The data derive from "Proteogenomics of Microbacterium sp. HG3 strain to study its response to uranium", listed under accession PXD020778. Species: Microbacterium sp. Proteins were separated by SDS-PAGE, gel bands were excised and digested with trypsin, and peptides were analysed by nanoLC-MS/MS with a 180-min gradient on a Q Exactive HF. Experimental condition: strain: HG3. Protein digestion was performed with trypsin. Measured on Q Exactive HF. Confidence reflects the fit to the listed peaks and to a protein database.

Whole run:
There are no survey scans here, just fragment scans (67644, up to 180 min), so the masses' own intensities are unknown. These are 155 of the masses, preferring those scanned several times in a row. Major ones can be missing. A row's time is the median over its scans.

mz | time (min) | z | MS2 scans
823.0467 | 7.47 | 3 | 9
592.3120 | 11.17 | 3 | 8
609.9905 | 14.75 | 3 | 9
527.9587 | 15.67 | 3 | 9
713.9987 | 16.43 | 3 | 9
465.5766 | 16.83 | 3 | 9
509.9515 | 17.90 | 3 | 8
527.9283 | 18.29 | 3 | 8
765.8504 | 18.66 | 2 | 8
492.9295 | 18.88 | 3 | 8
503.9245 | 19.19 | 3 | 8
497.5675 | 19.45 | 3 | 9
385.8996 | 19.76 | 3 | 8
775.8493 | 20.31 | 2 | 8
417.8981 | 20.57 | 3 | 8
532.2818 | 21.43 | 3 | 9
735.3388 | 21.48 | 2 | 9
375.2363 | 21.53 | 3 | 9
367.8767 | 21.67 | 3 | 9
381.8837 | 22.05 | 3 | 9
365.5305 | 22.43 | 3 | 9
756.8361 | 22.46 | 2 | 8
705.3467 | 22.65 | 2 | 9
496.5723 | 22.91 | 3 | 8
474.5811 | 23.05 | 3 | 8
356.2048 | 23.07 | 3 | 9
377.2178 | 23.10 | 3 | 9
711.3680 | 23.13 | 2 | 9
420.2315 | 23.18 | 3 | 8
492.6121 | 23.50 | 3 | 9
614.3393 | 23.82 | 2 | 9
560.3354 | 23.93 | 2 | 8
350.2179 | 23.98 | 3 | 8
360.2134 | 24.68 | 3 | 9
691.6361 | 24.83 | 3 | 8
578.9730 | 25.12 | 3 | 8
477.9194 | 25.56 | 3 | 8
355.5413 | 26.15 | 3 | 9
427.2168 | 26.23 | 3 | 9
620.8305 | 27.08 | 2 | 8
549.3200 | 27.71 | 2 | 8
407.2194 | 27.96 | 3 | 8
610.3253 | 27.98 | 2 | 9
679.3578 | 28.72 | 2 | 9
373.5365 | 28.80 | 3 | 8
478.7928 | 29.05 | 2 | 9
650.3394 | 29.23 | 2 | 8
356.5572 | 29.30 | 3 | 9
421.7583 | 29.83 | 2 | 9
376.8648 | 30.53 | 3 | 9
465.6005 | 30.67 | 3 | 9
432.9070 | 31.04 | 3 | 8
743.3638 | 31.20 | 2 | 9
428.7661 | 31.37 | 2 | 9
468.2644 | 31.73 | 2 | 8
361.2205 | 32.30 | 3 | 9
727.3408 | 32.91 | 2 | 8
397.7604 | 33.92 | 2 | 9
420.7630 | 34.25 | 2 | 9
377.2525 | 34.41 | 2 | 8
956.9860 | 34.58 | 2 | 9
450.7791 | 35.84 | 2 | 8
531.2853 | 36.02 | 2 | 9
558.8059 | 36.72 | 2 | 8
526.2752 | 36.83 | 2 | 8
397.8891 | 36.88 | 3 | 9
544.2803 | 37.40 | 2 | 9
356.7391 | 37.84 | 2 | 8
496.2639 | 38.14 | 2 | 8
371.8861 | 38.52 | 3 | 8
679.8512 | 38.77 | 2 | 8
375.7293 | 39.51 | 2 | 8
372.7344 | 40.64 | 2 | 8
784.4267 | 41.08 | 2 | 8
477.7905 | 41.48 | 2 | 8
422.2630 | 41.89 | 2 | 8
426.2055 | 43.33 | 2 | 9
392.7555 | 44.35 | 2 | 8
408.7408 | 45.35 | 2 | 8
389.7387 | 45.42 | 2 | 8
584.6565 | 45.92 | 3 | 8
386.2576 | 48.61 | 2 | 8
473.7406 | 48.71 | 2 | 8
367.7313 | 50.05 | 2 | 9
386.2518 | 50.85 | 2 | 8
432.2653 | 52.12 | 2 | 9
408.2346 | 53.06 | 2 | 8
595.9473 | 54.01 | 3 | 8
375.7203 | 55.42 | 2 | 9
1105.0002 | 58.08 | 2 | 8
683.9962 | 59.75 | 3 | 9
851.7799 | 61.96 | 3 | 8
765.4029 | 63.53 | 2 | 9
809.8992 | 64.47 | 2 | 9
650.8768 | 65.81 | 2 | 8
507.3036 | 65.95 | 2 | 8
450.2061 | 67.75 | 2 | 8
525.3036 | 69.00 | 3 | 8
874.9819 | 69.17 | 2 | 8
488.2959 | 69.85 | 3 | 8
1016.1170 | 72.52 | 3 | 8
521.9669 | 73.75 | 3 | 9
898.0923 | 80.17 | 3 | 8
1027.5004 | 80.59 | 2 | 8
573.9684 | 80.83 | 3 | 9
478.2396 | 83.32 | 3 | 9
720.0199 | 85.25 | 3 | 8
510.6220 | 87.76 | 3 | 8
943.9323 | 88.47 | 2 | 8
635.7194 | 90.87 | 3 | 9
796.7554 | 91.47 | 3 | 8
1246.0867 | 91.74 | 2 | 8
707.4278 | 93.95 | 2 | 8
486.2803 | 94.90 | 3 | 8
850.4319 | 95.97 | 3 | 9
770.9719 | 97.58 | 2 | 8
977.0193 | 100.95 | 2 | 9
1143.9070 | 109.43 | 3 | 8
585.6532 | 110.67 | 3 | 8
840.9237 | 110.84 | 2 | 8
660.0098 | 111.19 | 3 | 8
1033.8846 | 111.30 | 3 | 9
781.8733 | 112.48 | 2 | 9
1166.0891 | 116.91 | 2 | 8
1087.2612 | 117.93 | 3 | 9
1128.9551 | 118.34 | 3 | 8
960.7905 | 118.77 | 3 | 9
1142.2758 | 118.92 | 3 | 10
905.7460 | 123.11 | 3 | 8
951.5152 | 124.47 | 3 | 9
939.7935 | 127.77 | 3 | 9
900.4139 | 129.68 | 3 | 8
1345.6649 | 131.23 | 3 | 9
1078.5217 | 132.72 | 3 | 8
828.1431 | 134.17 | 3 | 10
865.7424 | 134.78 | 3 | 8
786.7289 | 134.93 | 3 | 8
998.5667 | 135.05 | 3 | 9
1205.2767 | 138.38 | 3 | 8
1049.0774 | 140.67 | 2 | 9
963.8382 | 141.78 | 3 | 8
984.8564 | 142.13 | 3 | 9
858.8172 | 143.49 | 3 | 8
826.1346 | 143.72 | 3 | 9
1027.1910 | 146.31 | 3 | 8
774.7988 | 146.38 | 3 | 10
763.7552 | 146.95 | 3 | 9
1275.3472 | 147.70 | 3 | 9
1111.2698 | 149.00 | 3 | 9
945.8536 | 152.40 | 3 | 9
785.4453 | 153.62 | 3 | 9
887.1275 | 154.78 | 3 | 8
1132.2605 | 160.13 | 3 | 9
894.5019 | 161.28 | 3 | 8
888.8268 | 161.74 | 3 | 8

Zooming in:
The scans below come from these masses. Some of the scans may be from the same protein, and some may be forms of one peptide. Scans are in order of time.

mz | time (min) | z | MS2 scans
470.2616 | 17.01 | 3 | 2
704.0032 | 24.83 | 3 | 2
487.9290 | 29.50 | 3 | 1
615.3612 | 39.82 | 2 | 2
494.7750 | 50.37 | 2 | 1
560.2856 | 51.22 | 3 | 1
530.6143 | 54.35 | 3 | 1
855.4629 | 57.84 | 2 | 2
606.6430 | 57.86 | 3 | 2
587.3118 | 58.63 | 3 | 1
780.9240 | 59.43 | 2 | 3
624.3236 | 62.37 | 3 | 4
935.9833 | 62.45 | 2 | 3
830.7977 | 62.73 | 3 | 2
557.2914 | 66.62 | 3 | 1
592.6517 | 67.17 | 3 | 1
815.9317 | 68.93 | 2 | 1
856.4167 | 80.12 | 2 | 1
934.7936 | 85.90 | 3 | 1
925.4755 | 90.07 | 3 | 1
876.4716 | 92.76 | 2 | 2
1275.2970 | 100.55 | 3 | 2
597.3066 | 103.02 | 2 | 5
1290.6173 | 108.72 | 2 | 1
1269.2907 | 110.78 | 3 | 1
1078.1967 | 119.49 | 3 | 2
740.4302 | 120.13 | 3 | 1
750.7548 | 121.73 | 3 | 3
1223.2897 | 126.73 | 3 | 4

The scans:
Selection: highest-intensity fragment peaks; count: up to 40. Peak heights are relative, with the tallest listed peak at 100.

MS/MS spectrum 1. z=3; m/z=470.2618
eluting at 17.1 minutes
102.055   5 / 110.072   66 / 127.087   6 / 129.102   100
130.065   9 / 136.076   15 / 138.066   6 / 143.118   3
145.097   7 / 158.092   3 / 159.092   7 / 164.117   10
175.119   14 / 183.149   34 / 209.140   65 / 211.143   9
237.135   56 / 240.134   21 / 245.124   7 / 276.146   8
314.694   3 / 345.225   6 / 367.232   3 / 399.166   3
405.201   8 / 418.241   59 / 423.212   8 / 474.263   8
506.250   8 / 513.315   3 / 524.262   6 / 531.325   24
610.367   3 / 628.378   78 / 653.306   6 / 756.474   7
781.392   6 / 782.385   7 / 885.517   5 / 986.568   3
Possible sequences:
1) HVWTEKPIGVSR 99%
Interpreted peaks:
* 175.119 = y(1)
* 418.241 = y(4)
* 531.325 = y(5)
* 628.378 = y(6)
* 314.694 = y(6)^2
* 756.474 = y(7)
* 885.517 = y(8)
* 986.568 = y(9)
* 237.135 = b(2)
* 423.212 = b(3)
* 524.262 = b(4)
* 653.306 = b(5)
* 781.392 = b(6)
* 158.092 = y(1)-17
* 245.124 = y(2)-17
* 513.315 = y(5)-18
* 610.367 = y(6)-18
* 405.201 = b(3)-18
* 506.250 = b(4)-18
* 209.140 = a(2)
* 183.149 = int. PI-28
* 211.143 = int. PI
* 367.232 = int. PIGV
* 102.055 = imm. E
* 110.072 = imm. H
* 159.092 = imm. W

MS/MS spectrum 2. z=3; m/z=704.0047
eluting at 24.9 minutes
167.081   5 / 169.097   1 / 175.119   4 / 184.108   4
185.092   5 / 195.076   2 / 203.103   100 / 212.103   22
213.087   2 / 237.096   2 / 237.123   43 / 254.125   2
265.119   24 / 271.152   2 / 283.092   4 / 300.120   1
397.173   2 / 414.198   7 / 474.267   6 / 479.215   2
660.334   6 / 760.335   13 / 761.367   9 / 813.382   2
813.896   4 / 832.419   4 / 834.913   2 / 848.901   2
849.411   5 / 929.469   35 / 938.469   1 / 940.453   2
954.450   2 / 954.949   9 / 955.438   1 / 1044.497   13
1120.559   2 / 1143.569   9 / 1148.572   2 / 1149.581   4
Possible sequences:
1) NRYNPDSGPRPIEEAPNPS 90%
Interpreted peaks:
* 203.103 = y(2)
* 414.198 = y(4)
* 271.152 = b(2)
* 760.335 = b(6)
* 813.382 = b(14)^2
* 848.901 = b(15)^2
* 954.450 = b(17)^2
* 185.092 = y(2)-18
* 300.120 = y(3)-17
* 397.173 = y(4)-17
* 254.125 = b(2)-17
Probable second peptide in the scan: TYVDPATGEPTTR, 2+, precursor 704.34. Ions: y(1) 175.119, b(2) 265.119, y(4) 474.267, b(4) 479.215, y(6) 660.334, y(8) 832.419, y(9) 929.469, y(10) 1044.497

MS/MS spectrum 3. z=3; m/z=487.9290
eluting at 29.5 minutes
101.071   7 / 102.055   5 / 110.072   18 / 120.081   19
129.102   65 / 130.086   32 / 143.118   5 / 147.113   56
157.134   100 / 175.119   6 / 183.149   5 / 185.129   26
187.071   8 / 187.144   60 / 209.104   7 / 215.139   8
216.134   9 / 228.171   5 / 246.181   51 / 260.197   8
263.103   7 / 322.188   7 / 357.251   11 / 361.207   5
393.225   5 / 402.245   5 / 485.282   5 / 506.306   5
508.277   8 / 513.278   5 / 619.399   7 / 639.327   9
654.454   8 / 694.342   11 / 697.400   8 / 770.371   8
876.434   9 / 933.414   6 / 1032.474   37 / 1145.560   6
Possible sequences:
1) ALVREQAGEFDVK 99%
Interpreted peaks:
* 147.113 = y(1)
* 246.181 = y(2)
* 361.207 = y(3)
* 508.277 = y(4)
* 694.342 = y(6)
* 639.327 = y(11)^2
* 185.129 = b(2)
* 697.400 = b(6)
* 129.102 = y(1)-18
* 130.086 = y(1)-17
* 228.171 = y(2)-18
* 157.134 = a(2)
* 187.071 = int. GE
* 263.103 = int. FD
* 513.278 = int. VREQ
* 101.071 = imm. Q
* 102.055 = imm. E
* 120.081 = imm. F

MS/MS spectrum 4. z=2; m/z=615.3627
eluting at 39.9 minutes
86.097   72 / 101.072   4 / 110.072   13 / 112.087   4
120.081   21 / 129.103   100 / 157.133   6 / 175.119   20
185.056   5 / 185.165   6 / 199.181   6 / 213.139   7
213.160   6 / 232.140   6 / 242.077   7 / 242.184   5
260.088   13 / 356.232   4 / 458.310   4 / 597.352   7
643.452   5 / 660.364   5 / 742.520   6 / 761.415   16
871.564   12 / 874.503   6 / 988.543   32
Possible sequences:
1) LKNLTSDLIGR 99%
From: Deoxyguanosinetriphosphate triphosphohydrolase (F6W70_09465, A0AAD4A0A5, Microbacterium maritypicum)
Interpreted peaks:
* 175.119 = y(1)
* 232.140 = y(2)
* 458.310 = y(4)
* 660.364 = y(6)
* 761.415 = y(7)
* 874.503 = y(8)
* 988.543 = y(9)
* 242.184 = b(2)
* 356.232 = b(3)
* 86.097 = imm. L/I
* 112.087 = imm. R-17

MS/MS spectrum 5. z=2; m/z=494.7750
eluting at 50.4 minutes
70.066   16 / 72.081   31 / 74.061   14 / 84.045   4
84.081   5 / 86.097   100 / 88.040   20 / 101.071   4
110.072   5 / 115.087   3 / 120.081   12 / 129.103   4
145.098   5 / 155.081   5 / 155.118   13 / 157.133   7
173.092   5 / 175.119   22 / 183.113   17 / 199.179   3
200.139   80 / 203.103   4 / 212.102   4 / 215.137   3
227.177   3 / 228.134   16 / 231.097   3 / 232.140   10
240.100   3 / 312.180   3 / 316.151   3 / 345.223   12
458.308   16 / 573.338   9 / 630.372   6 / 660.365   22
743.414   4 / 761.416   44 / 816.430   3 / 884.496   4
Relative to scan 4, this peptide measures about 241.18 Da lighter. Recurring here: scan 4's y(1), y(2), y(4), y(6) and y(7).
Possible sequences:
1) NLTSDLIGR 99%
From: Deoxyguanosinetriphosphate triphosphohydrolase (F6W70_09465, A0AAD4A0A5, Microbacterium maritypicum)
Interpreted peaks:
* 175.119 = y(1)
* 232.140 = y(2)
* 345.223 = y(3)
* 458.308 = y(4)
* 573.338 = y(5)
* 660.365 = y(6)
* 761.416 = y(7)
* 228.134 = b(2)
* 743.414 = y(7)-18
* 200.139 = a(2)
* 199.179 = int. LI-28
* 215.137 = int. LT
* 227.177 = int. LI
* 316.151 = int. SDL
* 74.061 = imm. T
* 86.097 = imm. L/I
* 88.040 = imm. D

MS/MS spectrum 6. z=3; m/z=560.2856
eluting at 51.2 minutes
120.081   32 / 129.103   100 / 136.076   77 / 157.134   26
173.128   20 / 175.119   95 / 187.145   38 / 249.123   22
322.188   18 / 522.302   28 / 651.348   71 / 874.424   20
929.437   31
Possible sequences:
1) TLDRAADEGVETVFR 90%
Interpreted peaks:
* 175.119 = y(1)
* 322.188 = y(2)
* 522.302 = y(4)
* 651.348 = y(5)
* 929.437 = b(9)
* 187.145 = a(2)
* 120.081 = imm. F

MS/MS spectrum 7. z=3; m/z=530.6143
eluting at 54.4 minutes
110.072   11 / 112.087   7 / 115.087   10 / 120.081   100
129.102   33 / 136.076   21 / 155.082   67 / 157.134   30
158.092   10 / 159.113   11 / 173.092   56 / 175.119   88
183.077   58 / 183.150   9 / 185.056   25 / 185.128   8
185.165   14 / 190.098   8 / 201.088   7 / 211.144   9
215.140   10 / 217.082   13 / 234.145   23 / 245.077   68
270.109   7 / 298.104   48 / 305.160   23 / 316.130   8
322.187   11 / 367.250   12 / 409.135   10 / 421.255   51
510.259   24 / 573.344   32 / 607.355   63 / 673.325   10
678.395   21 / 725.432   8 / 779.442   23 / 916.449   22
Possible sequences:
1) EADEPLRTASVVFR 99%
Interpreted peaks:
* 175.119 = y(1)
* 322.187 = y(2)
* 421.255 = y(3)
* 607.355 = y(5)
* 678.395 = y(6)
* 779.442 = y(7)
* 573.344 = y(10)^2
* 201.088 = b(2)
* 158.092 = y(1)-17
* 305.160 = y(2)-17
* 183.077 = b(2)-18
* 298.104 = b(3)-18
* 173.092 = a(2)
* 183.150 = int. PL-28
* 211.144 = int. PL
* 217.082 = int. DE-28
* 245.077 = int. DE
* 112.087 = imm. R-17
* 120.081 = imm. F

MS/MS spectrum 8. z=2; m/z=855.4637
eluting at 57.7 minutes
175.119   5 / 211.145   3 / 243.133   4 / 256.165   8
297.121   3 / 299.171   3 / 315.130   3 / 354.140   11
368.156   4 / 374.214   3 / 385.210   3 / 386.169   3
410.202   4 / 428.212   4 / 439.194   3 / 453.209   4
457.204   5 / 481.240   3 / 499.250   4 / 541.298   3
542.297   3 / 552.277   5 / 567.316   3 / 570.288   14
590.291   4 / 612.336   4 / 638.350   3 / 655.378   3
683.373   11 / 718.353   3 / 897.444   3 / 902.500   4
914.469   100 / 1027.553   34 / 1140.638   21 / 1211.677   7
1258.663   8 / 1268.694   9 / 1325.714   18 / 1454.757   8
Possible sequences:
1) AAIEGGALLPVQSEAQR 99%
Interpreted peaks:
* 175.119 = y(1)
* 374.214 = y(3)
* 590.291 = y(5)
* 718.353 = y(6)
* 914.469 = y(8)
* 1027.553 = y(9)
* 1140.638 = y(10)
* 1211.677 = y(11)
* 1268.694 = y(12)
* 1325.714 = y(13)
* 1454.757 = y(14)
* 256.165 = b(3)
* 385.210 = b(4)
* 499.250 = b(6)
* 570.288 = b(7)
* 683.373 = b(8)
* 897.444 = y(8)-17
* 481.240 = b(6)-18
* 552.277 = b(7)-18
* 542.297 = a(7)
* 655.378 = a(8)
* 211.145 = int. LP
* 243.133 = int. IE
* 299.171 = int. GGAL
* 315.130 = int. EGGA

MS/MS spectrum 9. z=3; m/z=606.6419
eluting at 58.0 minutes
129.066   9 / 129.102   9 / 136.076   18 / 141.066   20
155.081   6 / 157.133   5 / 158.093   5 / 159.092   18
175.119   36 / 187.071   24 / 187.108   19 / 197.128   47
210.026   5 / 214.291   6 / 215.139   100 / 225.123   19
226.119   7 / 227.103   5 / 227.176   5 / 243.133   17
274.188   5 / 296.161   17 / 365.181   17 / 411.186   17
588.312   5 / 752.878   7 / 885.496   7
Possible sequences: no peptide assigned

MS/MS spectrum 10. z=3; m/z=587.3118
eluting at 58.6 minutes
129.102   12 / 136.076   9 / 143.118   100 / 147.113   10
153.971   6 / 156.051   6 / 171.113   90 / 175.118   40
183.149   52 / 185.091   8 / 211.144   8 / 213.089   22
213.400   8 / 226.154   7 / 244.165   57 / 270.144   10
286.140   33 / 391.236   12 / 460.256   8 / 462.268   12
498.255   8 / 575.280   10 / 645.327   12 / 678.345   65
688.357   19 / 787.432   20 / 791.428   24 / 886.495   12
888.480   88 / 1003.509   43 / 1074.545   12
Possible sequences: no reliable match

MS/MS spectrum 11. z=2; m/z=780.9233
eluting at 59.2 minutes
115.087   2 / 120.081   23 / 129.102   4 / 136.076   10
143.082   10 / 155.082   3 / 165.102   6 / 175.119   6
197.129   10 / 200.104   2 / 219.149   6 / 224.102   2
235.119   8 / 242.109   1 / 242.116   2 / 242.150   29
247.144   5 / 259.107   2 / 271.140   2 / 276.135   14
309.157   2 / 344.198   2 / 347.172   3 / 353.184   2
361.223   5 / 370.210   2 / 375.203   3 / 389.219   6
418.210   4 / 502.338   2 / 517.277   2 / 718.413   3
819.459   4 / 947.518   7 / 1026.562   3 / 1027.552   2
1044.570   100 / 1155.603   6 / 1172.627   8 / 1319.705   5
Possible sequences:
1) AAVFQPGATSETLIR 99%
Interpreted peaks:
* 175.119 = y(1)
* 502.338 = y(4)
* 718.413 = y(6)
* 819.459 = y(7)
* 947.518 = y(9)
* 1044.570 = y(10)
* 1172.627 = y(11)
* 1319.705 = y(12)
* 143.082 = b(2)
* 242.150 = b(3)
* 389.219 = b(4)
* 517.277 = b(5)
* 1026.562 = y(10)-18
* 1027.552 = y(10)-17
* 1155.603 = y(11)-17
* 115.087 = a(2)
* 361.223 = a(4)
* 155.082 = int. PG
* 219.149 = int. VF-28
* 247.144 = int. VF
* 276.135 = int. FQ
* 375.203 = int. VFQ
* 120.081 = imm. F

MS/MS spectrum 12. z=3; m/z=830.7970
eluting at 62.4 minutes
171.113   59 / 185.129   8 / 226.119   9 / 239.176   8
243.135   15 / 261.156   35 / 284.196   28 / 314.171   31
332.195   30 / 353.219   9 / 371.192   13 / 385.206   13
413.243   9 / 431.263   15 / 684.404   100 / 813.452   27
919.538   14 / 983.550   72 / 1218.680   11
Possible sequences: no confident match

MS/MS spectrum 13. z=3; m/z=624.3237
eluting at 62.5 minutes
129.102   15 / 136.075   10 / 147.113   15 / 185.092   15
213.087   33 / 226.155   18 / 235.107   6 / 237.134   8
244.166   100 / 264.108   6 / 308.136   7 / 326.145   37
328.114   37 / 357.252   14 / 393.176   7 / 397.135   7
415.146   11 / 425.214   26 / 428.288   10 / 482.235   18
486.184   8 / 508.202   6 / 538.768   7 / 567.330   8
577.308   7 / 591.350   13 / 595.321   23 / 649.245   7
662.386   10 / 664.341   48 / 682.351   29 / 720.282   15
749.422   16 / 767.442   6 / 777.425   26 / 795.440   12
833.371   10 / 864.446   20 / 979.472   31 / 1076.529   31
Possible sequences:
1) STHVGLSLPDDSAYALPK 99%
Interpreted peaks:
* 147.113 = y(1)
* 244.166 = y(2)
* 357.252 = y(3)
* 428.288 = y(4)
* 591.350 = y(5)
* 662.386 = y(6)
* 749.422 = y(7)
* 864.446 = y(8)
* 979.472 = y(9)
* 1076.529 = y(10)
* 538.768 = y(10)^2
* 326.145 = b(3)
* 425.214 = b(4)
* 482.235 = b(5)
* 595.321 = b(6)
* 682.351 = b(7)
* 795.440 = b(8)
* 129.102 = y(1)-18
* 226.155 = y(2)-18
* 308.136 = b(3)-18
* 577.308 = b(6)-18
* 664.341 = b(7)-18
* 777.425 = b(8)-18
* 767.442 = a(8)
* 185.092 = int. PD-28
* 213.087 = int. PD
* 235.107 = int. AY
* 237.134 = int. HV
* 328.114 = int. PDD
* 393.176 = int. SAYA
* 415.146 = int. PDDS
* 486.184 = int. PDDSA
* 649.245 = int. PDDSAY
* 136.075 = imm. Y

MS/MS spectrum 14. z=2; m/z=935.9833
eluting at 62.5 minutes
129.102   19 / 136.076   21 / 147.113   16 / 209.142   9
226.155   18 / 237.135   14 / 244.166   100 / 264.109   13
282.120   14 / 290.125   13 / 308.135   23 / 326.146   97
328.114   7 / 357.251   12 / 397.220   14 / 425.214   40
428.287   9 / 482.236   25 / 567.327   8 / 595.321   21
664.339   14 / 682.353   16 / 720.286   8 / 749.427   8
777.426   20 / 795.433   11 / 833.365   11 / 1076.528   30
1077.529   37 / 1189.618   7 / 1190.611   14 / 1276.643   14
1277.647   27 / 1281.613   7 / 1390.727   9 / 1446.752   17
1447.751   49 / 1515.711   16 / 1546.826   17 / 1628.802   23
Same neutral mass as scan 13, at another charge and at about the same time. The peaks in common include scan 13's b(7), b(8), y(1), y(2), y(3), y(4), y(7) and y(10).
Possible sequences:
1) STHVGLSLPDDSAYALPK 99%
Interpreted peaks:
* 147.113 = y(1)
* 244.166 = y(2)
* 357.251 = y(3)
* 428.287 = y(4)
* 749.427 = y(7)
* 1076.528 = y(10)
* 1189.618 = y(11)
* 1276.643 = y(12)
* 1446.752 = y(14)
* 326.146 = b(3)
* 425.214 = b(4)
* 482.236 = b(5)
* 595.321 = b(6)
* 682.353 = b(7)
* 795.433 = b(8)
* 129.102 = y(1)-18
* 226.155 = y(2)-18
* 308.135 = b(3)-18
* 664.339 = b(7)-18
* 777.426 = b(8)-18
* 397.220 = a(4)
* 567.327 = a(6)
* 209.142 = int. HV-28
* 237.135 = int. HV
* 328.114 = int. PDD
* 136.076 = imm. Y
* 1077.529 = y(10)+i

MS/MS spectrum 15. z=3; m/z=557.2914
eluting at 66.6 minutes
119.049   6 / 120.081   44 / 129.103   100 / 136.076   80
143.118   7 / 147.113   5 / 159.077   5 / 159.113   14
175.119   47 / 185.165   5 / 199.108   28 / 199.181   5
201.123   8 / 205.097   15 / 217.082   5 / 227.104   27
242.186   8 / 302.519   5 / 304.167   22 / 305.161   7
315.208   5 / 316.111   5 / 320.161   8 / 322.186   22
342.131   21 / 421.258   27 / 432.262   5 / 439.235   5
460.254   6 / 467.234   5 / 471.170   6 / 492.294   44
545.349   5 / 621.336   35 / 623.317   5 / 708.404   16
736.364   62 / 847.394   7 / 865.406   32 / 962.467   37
Possible sequences:
1) LKFGVYPEDEAVFR 99%
From: Deoxyguanosinetriphosphate triphosphohydrolase (F6W70_09465, A0AAD4A0A5, Microbacterium maritypicum)
Interpreted peaks:
* 175.119 = y(1)
* 322.186 = y(2)
* 421.258 = y(3)
* 492.294 = y(4)
* 621.336 = y(5)
* 736.364 = y(6)
* 865.406 = y(7)
* 962.467 = y(8)
* 242.186 = b(2)
* 545.349 = b(5)
* 708.404 = b(6)
* 305.161 = y(2)-17
* 847.394 = y(7)-18
* 199.108 = int. PE-28
* 205.097 = int. FG
* 227.104 = int. PE
* 304.167 = int. FGV
* 320.161 = int. GVY
* 342.131 = int. PED
* 432.262 = int. KFGV
* 471.170 = int. PEDE
* 120.081 = imm. F
* 136.076 = imm. Y

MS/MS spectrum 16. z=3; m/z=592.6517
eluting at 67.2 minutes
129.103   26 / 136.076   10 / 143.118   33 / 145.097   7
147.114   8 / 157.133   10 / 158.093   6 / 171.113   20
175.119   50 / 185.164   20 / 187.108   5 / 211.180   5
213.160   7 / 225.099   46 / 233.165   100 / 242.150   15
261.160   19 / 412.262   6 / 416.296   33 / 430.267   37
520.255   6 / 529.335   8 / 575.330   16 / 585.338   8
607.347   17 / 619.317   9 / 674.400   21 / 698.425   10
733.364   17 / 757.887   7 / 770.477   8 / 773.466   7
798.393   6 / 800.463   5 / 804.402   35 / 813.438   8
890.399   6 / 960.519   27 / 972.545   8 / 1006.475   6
Possible sequences:
1) RDFTVNAMALQVPSVK 99%
Interpreted peaks:
* 147.114 = y(1)
* 430.267 = y(4)
* 529.335 = y(5)
* 770.477 = y(7)
* 972.545 = y(9)
* 520.255 = b(4)
* 619.317 = b(5)
* 733.364 = b(6)
* 804.402 = b(7)
* 1006.475 = b(9)
* 129.103 = y(1)-18
* 412.262 = y(4)-18

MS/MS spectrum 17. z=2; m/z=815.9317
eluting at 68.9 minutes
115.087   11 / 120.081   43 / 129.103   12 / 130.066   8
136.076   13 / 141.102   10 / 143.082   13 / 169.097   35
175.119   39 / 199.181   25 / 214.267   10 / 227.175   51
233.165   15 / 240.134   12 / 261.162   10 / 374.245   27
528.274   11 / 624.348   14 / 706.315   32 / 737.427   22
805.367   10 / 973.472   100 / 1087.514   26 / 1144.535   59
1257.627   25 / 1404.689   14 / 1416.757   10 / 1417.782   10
Possible sequences:
1) ILFLGNPAVSQSNDR 99%
From: LacI family transcriptional regulator (NMQ05_16060, A0ACD4B4K3, Microbacterium maritypicum)
Interpreted peaks:
* 175.119 = y(1)
* 706.315 = y(6)
* 973.472 = y(9)
* 1087.514 = y(10)
* 1144.535 = y(11)
* 1257.627 = y(12)
* 1404.689 = y(13)
* 227.175 = b(2)
* 374.245 = b(3)
* 199.181 = a(2)
* 141.102 = int. PA-28
* 169.097 = int. PA
* 233.165 = int. LF-28
* 261.162 = int. LF
* 120.081 = imm. F

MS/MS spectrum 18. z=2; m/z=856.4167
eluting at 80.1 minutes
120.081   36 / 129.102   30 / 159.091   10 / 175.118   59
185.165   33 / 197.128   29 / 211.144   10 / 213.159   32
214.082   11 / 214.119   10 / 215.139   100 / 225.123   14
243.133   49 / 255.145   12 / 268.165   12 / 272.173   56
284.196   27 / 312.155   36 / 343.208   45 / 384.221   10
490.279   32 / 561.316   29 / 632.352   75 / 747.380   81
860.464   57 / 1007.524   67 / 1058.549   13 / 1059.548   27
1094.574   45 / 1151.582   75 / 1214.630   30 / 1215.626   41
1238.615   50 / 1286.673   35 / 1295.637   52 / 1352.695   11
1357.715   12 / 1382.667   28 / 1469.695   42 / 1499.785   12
Possible sequences:
1) ELSSGSGSFIDAAFAPR 99%
Interpreted peaks:
* 175.118 = y(1)
* 272.173 = y(2)
* 343.208 = y(3)
* 490.279 = y(4)
* 561.316 = y(5)
* 632.352 = y(6)
* 747.380 = y(7)
* 860.464 = y(8)
* 1007.524 = y(9)
* 1094.574 = y(10)
* 1151.582 = y(11)
* 1238.615 = y(12)
* 1295.637 = y(13)
* 1382.667 = y(14)
* 1469.695 = y(15)
* 243.133 = b(2)
* 255.145 = y(2)-17
* 225.123 = b(2)-18
* 312.155 = b(3)-18
* 215.139 = a(2)
* 120.081 = imm. F

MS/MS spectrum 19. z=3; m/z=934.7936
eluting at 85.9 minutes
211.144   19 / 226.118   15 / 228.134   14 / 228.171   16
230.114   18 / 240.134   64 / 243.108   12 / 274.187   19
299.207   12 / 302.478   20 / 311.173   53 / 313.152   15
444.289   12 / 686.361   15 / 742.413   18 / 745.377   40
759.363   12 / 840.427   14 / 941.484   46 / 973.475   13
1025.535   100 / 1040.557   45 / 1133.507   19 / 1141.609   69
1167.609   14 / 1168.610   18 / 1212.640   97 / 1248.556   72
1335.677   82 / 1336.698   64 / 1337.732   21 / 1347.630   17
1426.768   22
Possible sequences: unknown

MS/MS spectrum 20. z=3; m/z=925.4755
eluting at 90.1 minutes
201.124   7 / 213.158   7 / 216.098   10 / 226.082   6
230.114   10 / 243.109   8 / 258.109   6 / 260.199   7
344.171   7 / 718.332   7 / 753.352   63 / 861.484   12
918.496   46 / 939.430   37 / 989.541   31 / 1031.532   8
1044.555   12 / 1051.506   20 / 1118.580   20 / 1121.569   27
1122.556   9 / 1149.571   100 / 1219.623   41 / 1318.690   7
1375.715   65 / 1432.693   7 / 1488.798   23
Possible sequences:
1) [-17.0265]-QLAERGDWPLHLGVTEAGPAFQGTIK 90%
Interpreted peaks:
* 260.199 = y(2)
* 861.484 = y(8)
* 918.496 = y(9)
* 989.541 = y(10)
* 1118.580 = y(11)
* 1219.623 = y(12)
* 1318.690 = y(13)
* 1375.715 = y(14)
* 1488.798 = y(15)
* 753.352 = b(7)
* 939.430 = b(8)
* 1149.571 = b(10)
* 201.124 = y(4)-17^2
* 1121.569 = a(10)
* 258.109 = int. EAG

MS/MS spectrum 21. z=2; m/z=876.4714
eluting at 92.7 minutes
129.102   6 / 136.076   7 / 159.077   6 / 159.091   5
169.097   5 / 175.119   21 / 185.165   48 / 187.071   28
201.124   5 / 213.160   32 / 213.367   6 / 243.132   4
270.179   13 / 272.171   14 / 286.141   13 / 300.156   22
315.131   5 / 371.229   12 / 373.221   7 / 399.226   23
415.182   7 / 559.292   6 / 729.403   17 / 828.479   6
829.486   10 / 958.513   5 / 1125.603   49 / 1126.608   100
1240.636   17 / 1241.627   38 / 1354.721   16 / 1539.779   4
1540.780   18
Possible sequences:
1) LVGEIDPAEVGIWTPR 99%
From: Deoxyguanosinetriphosphate triphosphohydrolase (F6W70_09465, A0AAD4A0A5, Microbacterium maritypicum)
Interpreted peaks:
* 175.119 = y(1)
* 272.171 = y(2)
* 373.221 = y(3)
* 559.292 = y(4)
* 729.403 = y(6)
* 828.479 = y(7)
* 1125.603 = y(10)
* 1240.636 = y(11)
* 1539.779 = y(14)
* 213.160 = b(2)
* 270.179 = b(3)
* 399.226 = b(4)
* 185.165 = a(2)
* 371.229 = a(4)
* 159.077 = int. GE-28
* 169.097 = int. PA
* 187.071 = int. GE
* 243.132 = int. EI
* 286.141 = int. VGE
* 300.156 = int. GEI
* 415.182 = int. GEID
* 159.091 = imm. W

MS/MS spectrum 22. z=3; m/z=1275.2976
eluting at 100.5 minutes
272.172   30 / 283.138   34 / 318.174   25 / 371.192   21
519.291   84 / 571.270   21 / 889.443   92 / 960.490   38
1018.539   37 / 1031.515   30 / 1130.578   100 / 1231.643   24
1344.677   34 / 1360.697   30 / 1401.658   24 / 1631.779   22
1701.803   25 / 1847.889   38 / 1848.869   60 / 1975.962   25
Possible sequences:
1) LQEVFQEHFGEGVEAFPVFNGTGANVTGLQSM[+15.9949]LPR at M+2 45%
2) LQEVFQEHFGEGVEAFPVFN[+0.9840]GTGANVTGLQSM[+15.9949]LPR at M+1 10%
3) none of these 45%
Either deamidation, or the instrument picked a heavier isotope.
Interpreted peaks under the best match:
* 272.172 = y(2)
* 1018.539 = y(9)
* 1231.643 = y(11)
* 371.192 = b(3)
* 1401.658 = b(12)
* 1847.889 = b(16)
* 571.270 = b(9)-17^2

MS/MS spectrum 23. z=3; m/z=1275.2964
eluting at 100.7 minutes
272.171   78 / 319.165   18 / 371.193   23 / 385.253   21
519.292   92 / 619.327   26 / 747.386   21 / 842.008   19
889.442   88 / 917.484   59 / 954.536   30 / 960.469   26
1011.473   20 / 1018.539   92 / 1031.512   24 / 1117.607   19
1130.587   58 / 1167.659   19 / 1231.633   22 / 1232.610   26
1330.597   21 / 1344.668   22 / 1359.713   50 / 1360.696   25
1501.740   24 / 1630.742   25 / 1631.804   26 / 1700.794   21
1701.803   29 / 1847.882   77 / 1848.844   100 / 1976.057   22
Possible sequences:
1) LQEVFQEHFGEGVEAFPVFNGTGANVTGLQSM[+15.9949]LPR at M+2 75%
2) LQEVFQ[+0.9840]EHFGEGVEAFPVFNGTGANVTGLQSM[+15.9949]LPR at M+1 10%
3) none of these 15%
Either deamidation, or the instrument picked a heavier isotope.
Interpreted peaks under the best match:
* 272.171 = y(2)
* 385.253 = y(3)
* 619.327 = y(5)
* 747.386 = y(6)
* 917.484 = y(8)
* 1018.539 = y(9)
* 1117.607 = y(10)
* 1231.633 = y(11)
* 1359.713 = y(13)
* 1631.804 = y(16)
* 371.193 = b(3)
* 1011.473 = b(8)
* 1700.794 = b(15)
* 1847.882 = b(16)
* 954.536 = y(9)-64
* 1701.803 = b(15)+i

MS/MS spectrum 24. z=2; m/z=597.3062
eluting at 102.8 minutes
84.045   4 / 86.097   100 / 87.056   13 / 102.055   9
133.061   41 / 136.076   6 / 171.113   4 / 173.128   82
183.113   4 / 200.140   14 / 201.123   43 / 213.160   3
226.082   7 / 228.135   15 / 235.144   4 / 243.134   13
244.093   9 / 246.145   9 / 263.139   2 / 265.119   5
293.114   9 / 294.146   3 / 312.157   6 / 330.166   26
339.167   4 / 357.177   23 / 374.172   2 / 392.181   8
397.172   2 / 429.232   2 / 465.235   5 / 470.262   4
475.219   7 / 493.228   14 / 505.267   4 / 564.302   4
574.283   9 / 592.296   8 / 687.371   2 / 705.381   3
Possible sequences:
1) SIEYVLENLGG 99%
Interpreted peaks:
* 133.061 = y(2)
* 246.145 = y(3)
* 201.123 = b(2)
* 330.166 = b(3)
* 493.228 = b(4)
* 592.296 = b(5)
* 705.381 = b(6)
* 228.135 = y(3)-18
* 183.113 = b(2)-18
* 312.157 = b(3)-18
* 475.219 = b(4)-18
* 574.283 = b(5)-18
* 687.371 = b(6)-18
* 173.128 = a(2)
* 465.235 = a(4)
* 564.302 = a(5)
* 171.113 = int. LG
* 213.160 = int. VL
* 226.082 = int. EN-18
* 235.144 = int. YV-28
* 243.134 = int. IE
* 244.093 = int. EN
* 263.139 = int. YV
* 265.119 = int. EY-28
* 293.114 = int. EY
* 339.167 = int. LEN-18
* 357.177 = int. LEN
* 374.172 = int. EYV-18
* 392.181 = int. EYV
* 470.262 = int. LENL
* 505.267 = int. IEYV
* 84.045 = imm. E-18
* 86.097 = imm. L/I
* 87.056 = imm. N
* 102.055 = imm. E
* 136.076 = imm. Y

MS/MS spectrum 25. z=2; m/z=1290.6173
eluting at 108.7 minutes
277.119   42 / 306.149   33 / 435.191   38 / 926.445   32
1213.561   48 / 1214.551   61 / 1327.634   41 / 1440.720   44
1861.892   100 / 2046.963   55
Possible sequences:
1) SAFEVGQGYEALLTADYSQIEMR at M+2 55%
2) none of these 45%
Interpreted peaks:
* 926.445 = y(7)
* 1213.561 = y(10)
* 306.149 = b(3)
* 435.191 = b(4)

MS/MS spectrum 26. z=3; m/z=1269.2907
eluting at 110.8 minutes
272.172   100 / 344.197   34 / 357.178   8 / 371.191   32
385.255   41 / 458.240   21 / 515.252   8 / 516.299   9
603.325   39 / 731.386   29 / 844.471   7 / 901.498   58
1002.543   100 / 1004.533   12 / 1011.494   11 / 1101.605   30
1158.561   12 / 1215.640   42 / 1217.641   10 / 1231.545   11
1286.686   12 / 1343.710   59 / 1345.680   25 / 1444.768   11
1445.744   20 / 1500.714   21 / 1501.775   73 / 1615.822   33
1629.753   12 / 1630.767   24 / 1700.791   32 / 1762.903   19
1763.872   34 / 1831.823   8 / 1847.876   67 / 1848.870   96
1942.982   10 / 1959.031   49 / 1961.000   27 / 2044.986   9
Possible sequences:
1) LQEVFQEHFGEGVEAFPVFNGTGANVTGLQSMLPR 99%
Interpreted peaks:
* 272.172 = y(2)
* 385.255 = y(3)
* 516.299 = y(4)
* 603.325 = y(5)
* 731.386 = y(6)
* 844.471 = y(7)
* 901.498 = y(8)
* 1002.543 = y(9)
* 1101.605 = y(10)
* 1215.640 = y(11)
* 1286.686 = y(12)
* 1343.710 = y(13)
* 1444.768 = y(14)
* 1501.775 = y(15)
* 1615.822 = y(16)
* 1762.903 = y(17)
* 1959.031 = y(19)
* 371.191 = b(3)
* 1011.494 = b(8)
* 1158.561 = b(9)
* 1500.714 = b(13)
* 1629.753 = b(14)
* 1700.791 = b(15)
* 1847.876 = b(16)
* 344.197 = int. FPV
* 357.178 = int. QEV
* 458.240 = int. PVFN
* 1848.870 = b(16)+i

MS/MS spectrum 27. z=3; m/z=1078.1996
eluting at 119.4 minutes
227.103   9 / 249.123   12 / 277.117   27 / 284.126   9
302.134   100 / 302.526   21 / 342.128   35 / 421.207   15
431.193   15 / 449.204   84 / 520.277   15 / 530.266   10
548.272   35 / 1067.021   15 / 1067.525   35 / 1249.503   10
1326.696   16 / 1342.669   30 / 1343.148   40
Possible sequences:
1) TAEFVPLPEDPAGFVSGMIEGLRNNQGTER at M+1 25%
2) TAEFVPLPEDPAGFVSGMIEGLRN[+0.9840]NQGTER 15%
3) TAEFVPLPEDPAGFVSGMIEGLRNN[+0.9840]QGTER 15%
4) none of these 45%
Either deamidation, or the instrument picked a heavier isotope.
Interpreted peaks under the best match:
* 1067.021 = y(20)^2
* 1342.669 = y(25)^2
* 302.134 = b(3)
* 449.204 = b(4)
* 548.272 = b(5)
* 284.126 = b(3)-18
* 431.193 = b(4)-18
* 530.266 = b(5)-18
* 421.207 = a(4)
* 520.277 = a(5)
* 227.103 = int. PE
* 249.123 = int. EF-28
* 277.117 = int. EF
* 342.128 = int. PED
* 1067.525 = y(20)^2+i

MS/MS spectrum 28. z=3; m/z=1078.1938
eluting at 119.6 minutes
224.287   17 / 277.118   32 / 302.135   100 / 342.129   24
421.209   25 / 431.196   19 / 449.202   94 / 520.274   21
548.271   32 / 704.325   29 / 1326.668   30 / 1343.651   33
Possible sequences:
1) TAEFVPLPEDPAGFVSGMIEGLRN[+0.9840]NQGTER 25%
2) TAEFVPLPEDPAGFVSGMIEGLRNN[+0.9840]QGTER 15%
3) TAEFVPLPEDPAGFVSGMIEGLRNNQGTER at M+1 15%
4) none of these 45%
Either deamidation, or the instrument picked a heavier isotope.
Interpreted peaks under the best match:
* 704.325 = y(6)
* 302.135 = b(3)
* 449.202 = b(4)
* 548.271 = b(5)
* 431.196 = b(4)-18
* 421.209 = a(4)
* 520.274 = a(5)
* 277.118 = int. EF
* 342.129 = int. PED

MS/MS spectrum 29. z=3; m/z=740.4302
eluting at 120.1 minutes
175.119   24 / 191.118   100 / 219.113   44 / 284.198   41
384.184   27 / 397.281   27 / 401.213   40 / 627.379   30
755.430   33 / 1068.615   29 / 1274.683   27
Possible sequences:
1) LGILVALERADEALQLLPER 90%
Interpreted peaks:
* 175.119 = y(1)
* 401.213 = y(3)
* 627.379 = y(5)
* 755.430 = y(6)
* 1068.615 = y(9)
* 284.198 = b(3)
* 397.281 = b(4)
* 384.184 = y(3)-17

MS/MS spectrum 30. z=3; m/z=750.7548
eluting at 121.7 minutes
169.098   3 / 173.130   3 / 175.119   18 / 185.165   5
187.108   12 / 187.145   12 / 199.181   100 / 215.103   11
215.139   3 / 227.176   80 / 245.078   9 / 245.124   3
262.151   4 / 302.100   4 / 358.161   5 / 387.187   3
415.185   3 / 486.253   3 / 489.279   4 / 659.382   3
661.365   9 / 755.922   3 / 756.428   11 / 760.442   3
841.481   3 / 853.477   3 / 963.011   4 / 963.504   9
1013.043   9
Possible sequences:
1) LLVDEGLPEQLRDIAAALASR 90%
Interpreted peaks:
* 175.119 = y(1)
* 262.151 = y(2)
* 659.382 = y(7)
* 755.922 = y(14)^2
* 963.011 = y(18)^2
* 227.176 = b(2)
* 245.124 = y(2)-17
* 199.181 = a(2)
* 187.108 = int. VD-28
* 215.103 = int. VD
* 245.078 = int. DE
* 302.100 = int. DEG
* 415.185 = int. DEGL

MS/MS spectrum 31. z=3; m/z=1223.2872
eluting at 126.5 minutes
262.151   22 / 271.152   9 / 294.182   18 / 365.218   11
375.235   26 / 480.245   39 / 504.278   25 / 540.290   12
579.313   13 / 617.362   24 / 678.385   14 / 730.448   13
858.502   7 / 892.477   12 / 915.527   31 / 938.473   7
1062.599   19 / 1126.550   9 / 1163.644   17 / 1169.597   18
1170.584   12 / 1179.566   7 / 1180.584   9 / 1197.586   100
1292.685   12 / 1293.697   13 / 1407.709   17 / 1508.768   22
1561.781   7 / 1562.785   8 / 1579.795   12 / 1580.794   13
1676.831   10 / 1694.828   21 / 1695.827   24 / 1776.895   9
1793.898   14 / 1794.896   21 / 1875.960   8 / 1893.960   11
Possible sequences:
1) NRPATPTEATSAPPVADVVVDATDETFGQILELSR 99%
Interpreted peaks:
* 262.151 = y(2)
* 375.235 = y(3)
* 504.278 = y(4)
* 617.362 = y(5)
* 730.448 = y(6)
* 858.502 = y(7)
* 915.527 = y(8)
* 1062.599 = y(9)
* 1163.644 = y(10)
* 1292.685 = y(11)
* 1407.709 = y(12)
* 1508.768 = y(13)
* 1579.795 = y(14)
* 1694.828 = y(15)
* 1793.898 = y(16)
* 271.152 = b(2)
* 540.290 = b(5)
* 938.473 = b(9)
* 1126.550 = b(11)
* 1197.586 = b(12)
* 1676.831 = b(17)
* 1562.785 = y(14)-17
* 1179.566 = b(12)-18
* 1169.597 = a(12)
* 294.182 = int. PPV
* 365.218 = int. APPV
* 480.245 = int. PPVAD
* 579.313 = int. PPVADV
* 1293.697 = y(11)+i
* 1580.794 = y(14)+i
* 1695.827 = y(15)+i
* 1794.896 = y(16)+i

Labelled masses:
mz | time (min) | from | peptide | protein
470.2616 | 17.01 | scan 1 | HVWTEKPIGVSR | -
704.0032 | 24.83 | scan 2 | NRYNPDSGPRPIEEAPNPS | -
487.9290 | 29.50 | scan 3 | ALVREQAGEFDVK | -
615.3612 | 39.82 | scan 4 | LKNLTSDLIGR | Deoxyguanosinetriphosphate triphosphohydrolase (A0AAD4A0A5)
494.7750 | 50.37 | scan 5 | NLTSDLIGR | Deoxyguanosinetriphosphate triphosphohydrolase (A0AAD4A0A5)
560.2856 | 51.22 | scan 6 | TLDRAADEGVETVFR | -
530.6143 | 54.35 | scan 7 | EADEPLRTASVVFR | -
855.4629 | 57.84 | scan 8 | AAIEGGALLPVQSEAQR | -
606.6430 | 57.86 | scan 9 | unlabelled | -
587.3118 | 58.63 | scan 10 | unlabelled | -
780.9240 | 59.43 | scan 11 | AAVFQPGATSETLIR | -
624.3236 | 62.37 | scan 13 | STHVGLSLPDDSAYALPK | -
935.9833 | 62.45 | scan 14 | STHVGLSLPDDSAYALPK | -
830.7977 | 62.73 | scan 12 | unlabelled | -
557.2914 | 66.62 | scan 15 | LKFGVYPEDEAVFR | Deoxyguanosinetriphosphate triphosphohydrolase (A0AAD4A0A5)
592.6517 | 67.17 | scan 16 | RDFTVNAMALQVPSVK | -
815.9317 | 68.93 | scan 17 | ILFLGNPAVSQSNDR | LacI family transcriptional regulator (A0ACD4B4K3)
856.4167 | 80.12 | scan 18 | ELSSGSGSFIDAAFAPR | -
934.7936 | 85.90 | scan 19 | unlabelled | -
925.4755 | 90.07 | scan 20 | [-17.0265]-QLAERGDWPLHLGVTEAGPAFQGTIK | -
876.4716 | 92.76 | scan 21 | LVGEIDPAEVGIWTPR | Deoxyguanosinetriphosphate triphosphohydrolase (A0AAD4A0A5)
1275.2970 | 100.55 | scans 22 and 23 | LQEVFQEHFGEGVEAFPVFNGTGANVTGLQSM[+15.9949]LPR at M+2 (uncertain) | -
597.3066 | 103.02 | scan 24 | SIEYVLENLGG | -
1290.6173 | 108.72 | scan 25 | SAFEVGQGYEALLTADYSQIEMR at M+2 (uncertain) | -
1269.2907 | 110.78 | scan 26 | LQEVFQEHFGEGVEAFPVFNGTGANVTGLQSMLPR | -
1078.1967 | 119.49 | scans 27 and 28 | TAEFVPLPEDPAGFVSGMIEGLRN[+0.9840]NQGTER (only a guess) | -
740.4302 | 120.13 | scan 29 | LGILVALERADEALQLLPER | -
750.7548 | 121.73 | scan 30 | LLVDEGLPEQLRDIAAALASR | -
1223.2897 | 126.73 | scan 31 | NRPATPTEATSAPPVADVVVDATDETFGQILELSR | -

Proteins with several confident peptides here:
- Scans 4, 5, 15 and 21: 4 peptides of Deoxyguanosinetriphosphate triphosphohydrolase (F6W70_09465, A0AAD4A0A5, Microbacterium maritypicum). These scans cover residues 181-194, 292-302 and 426-441 of its 461 residues.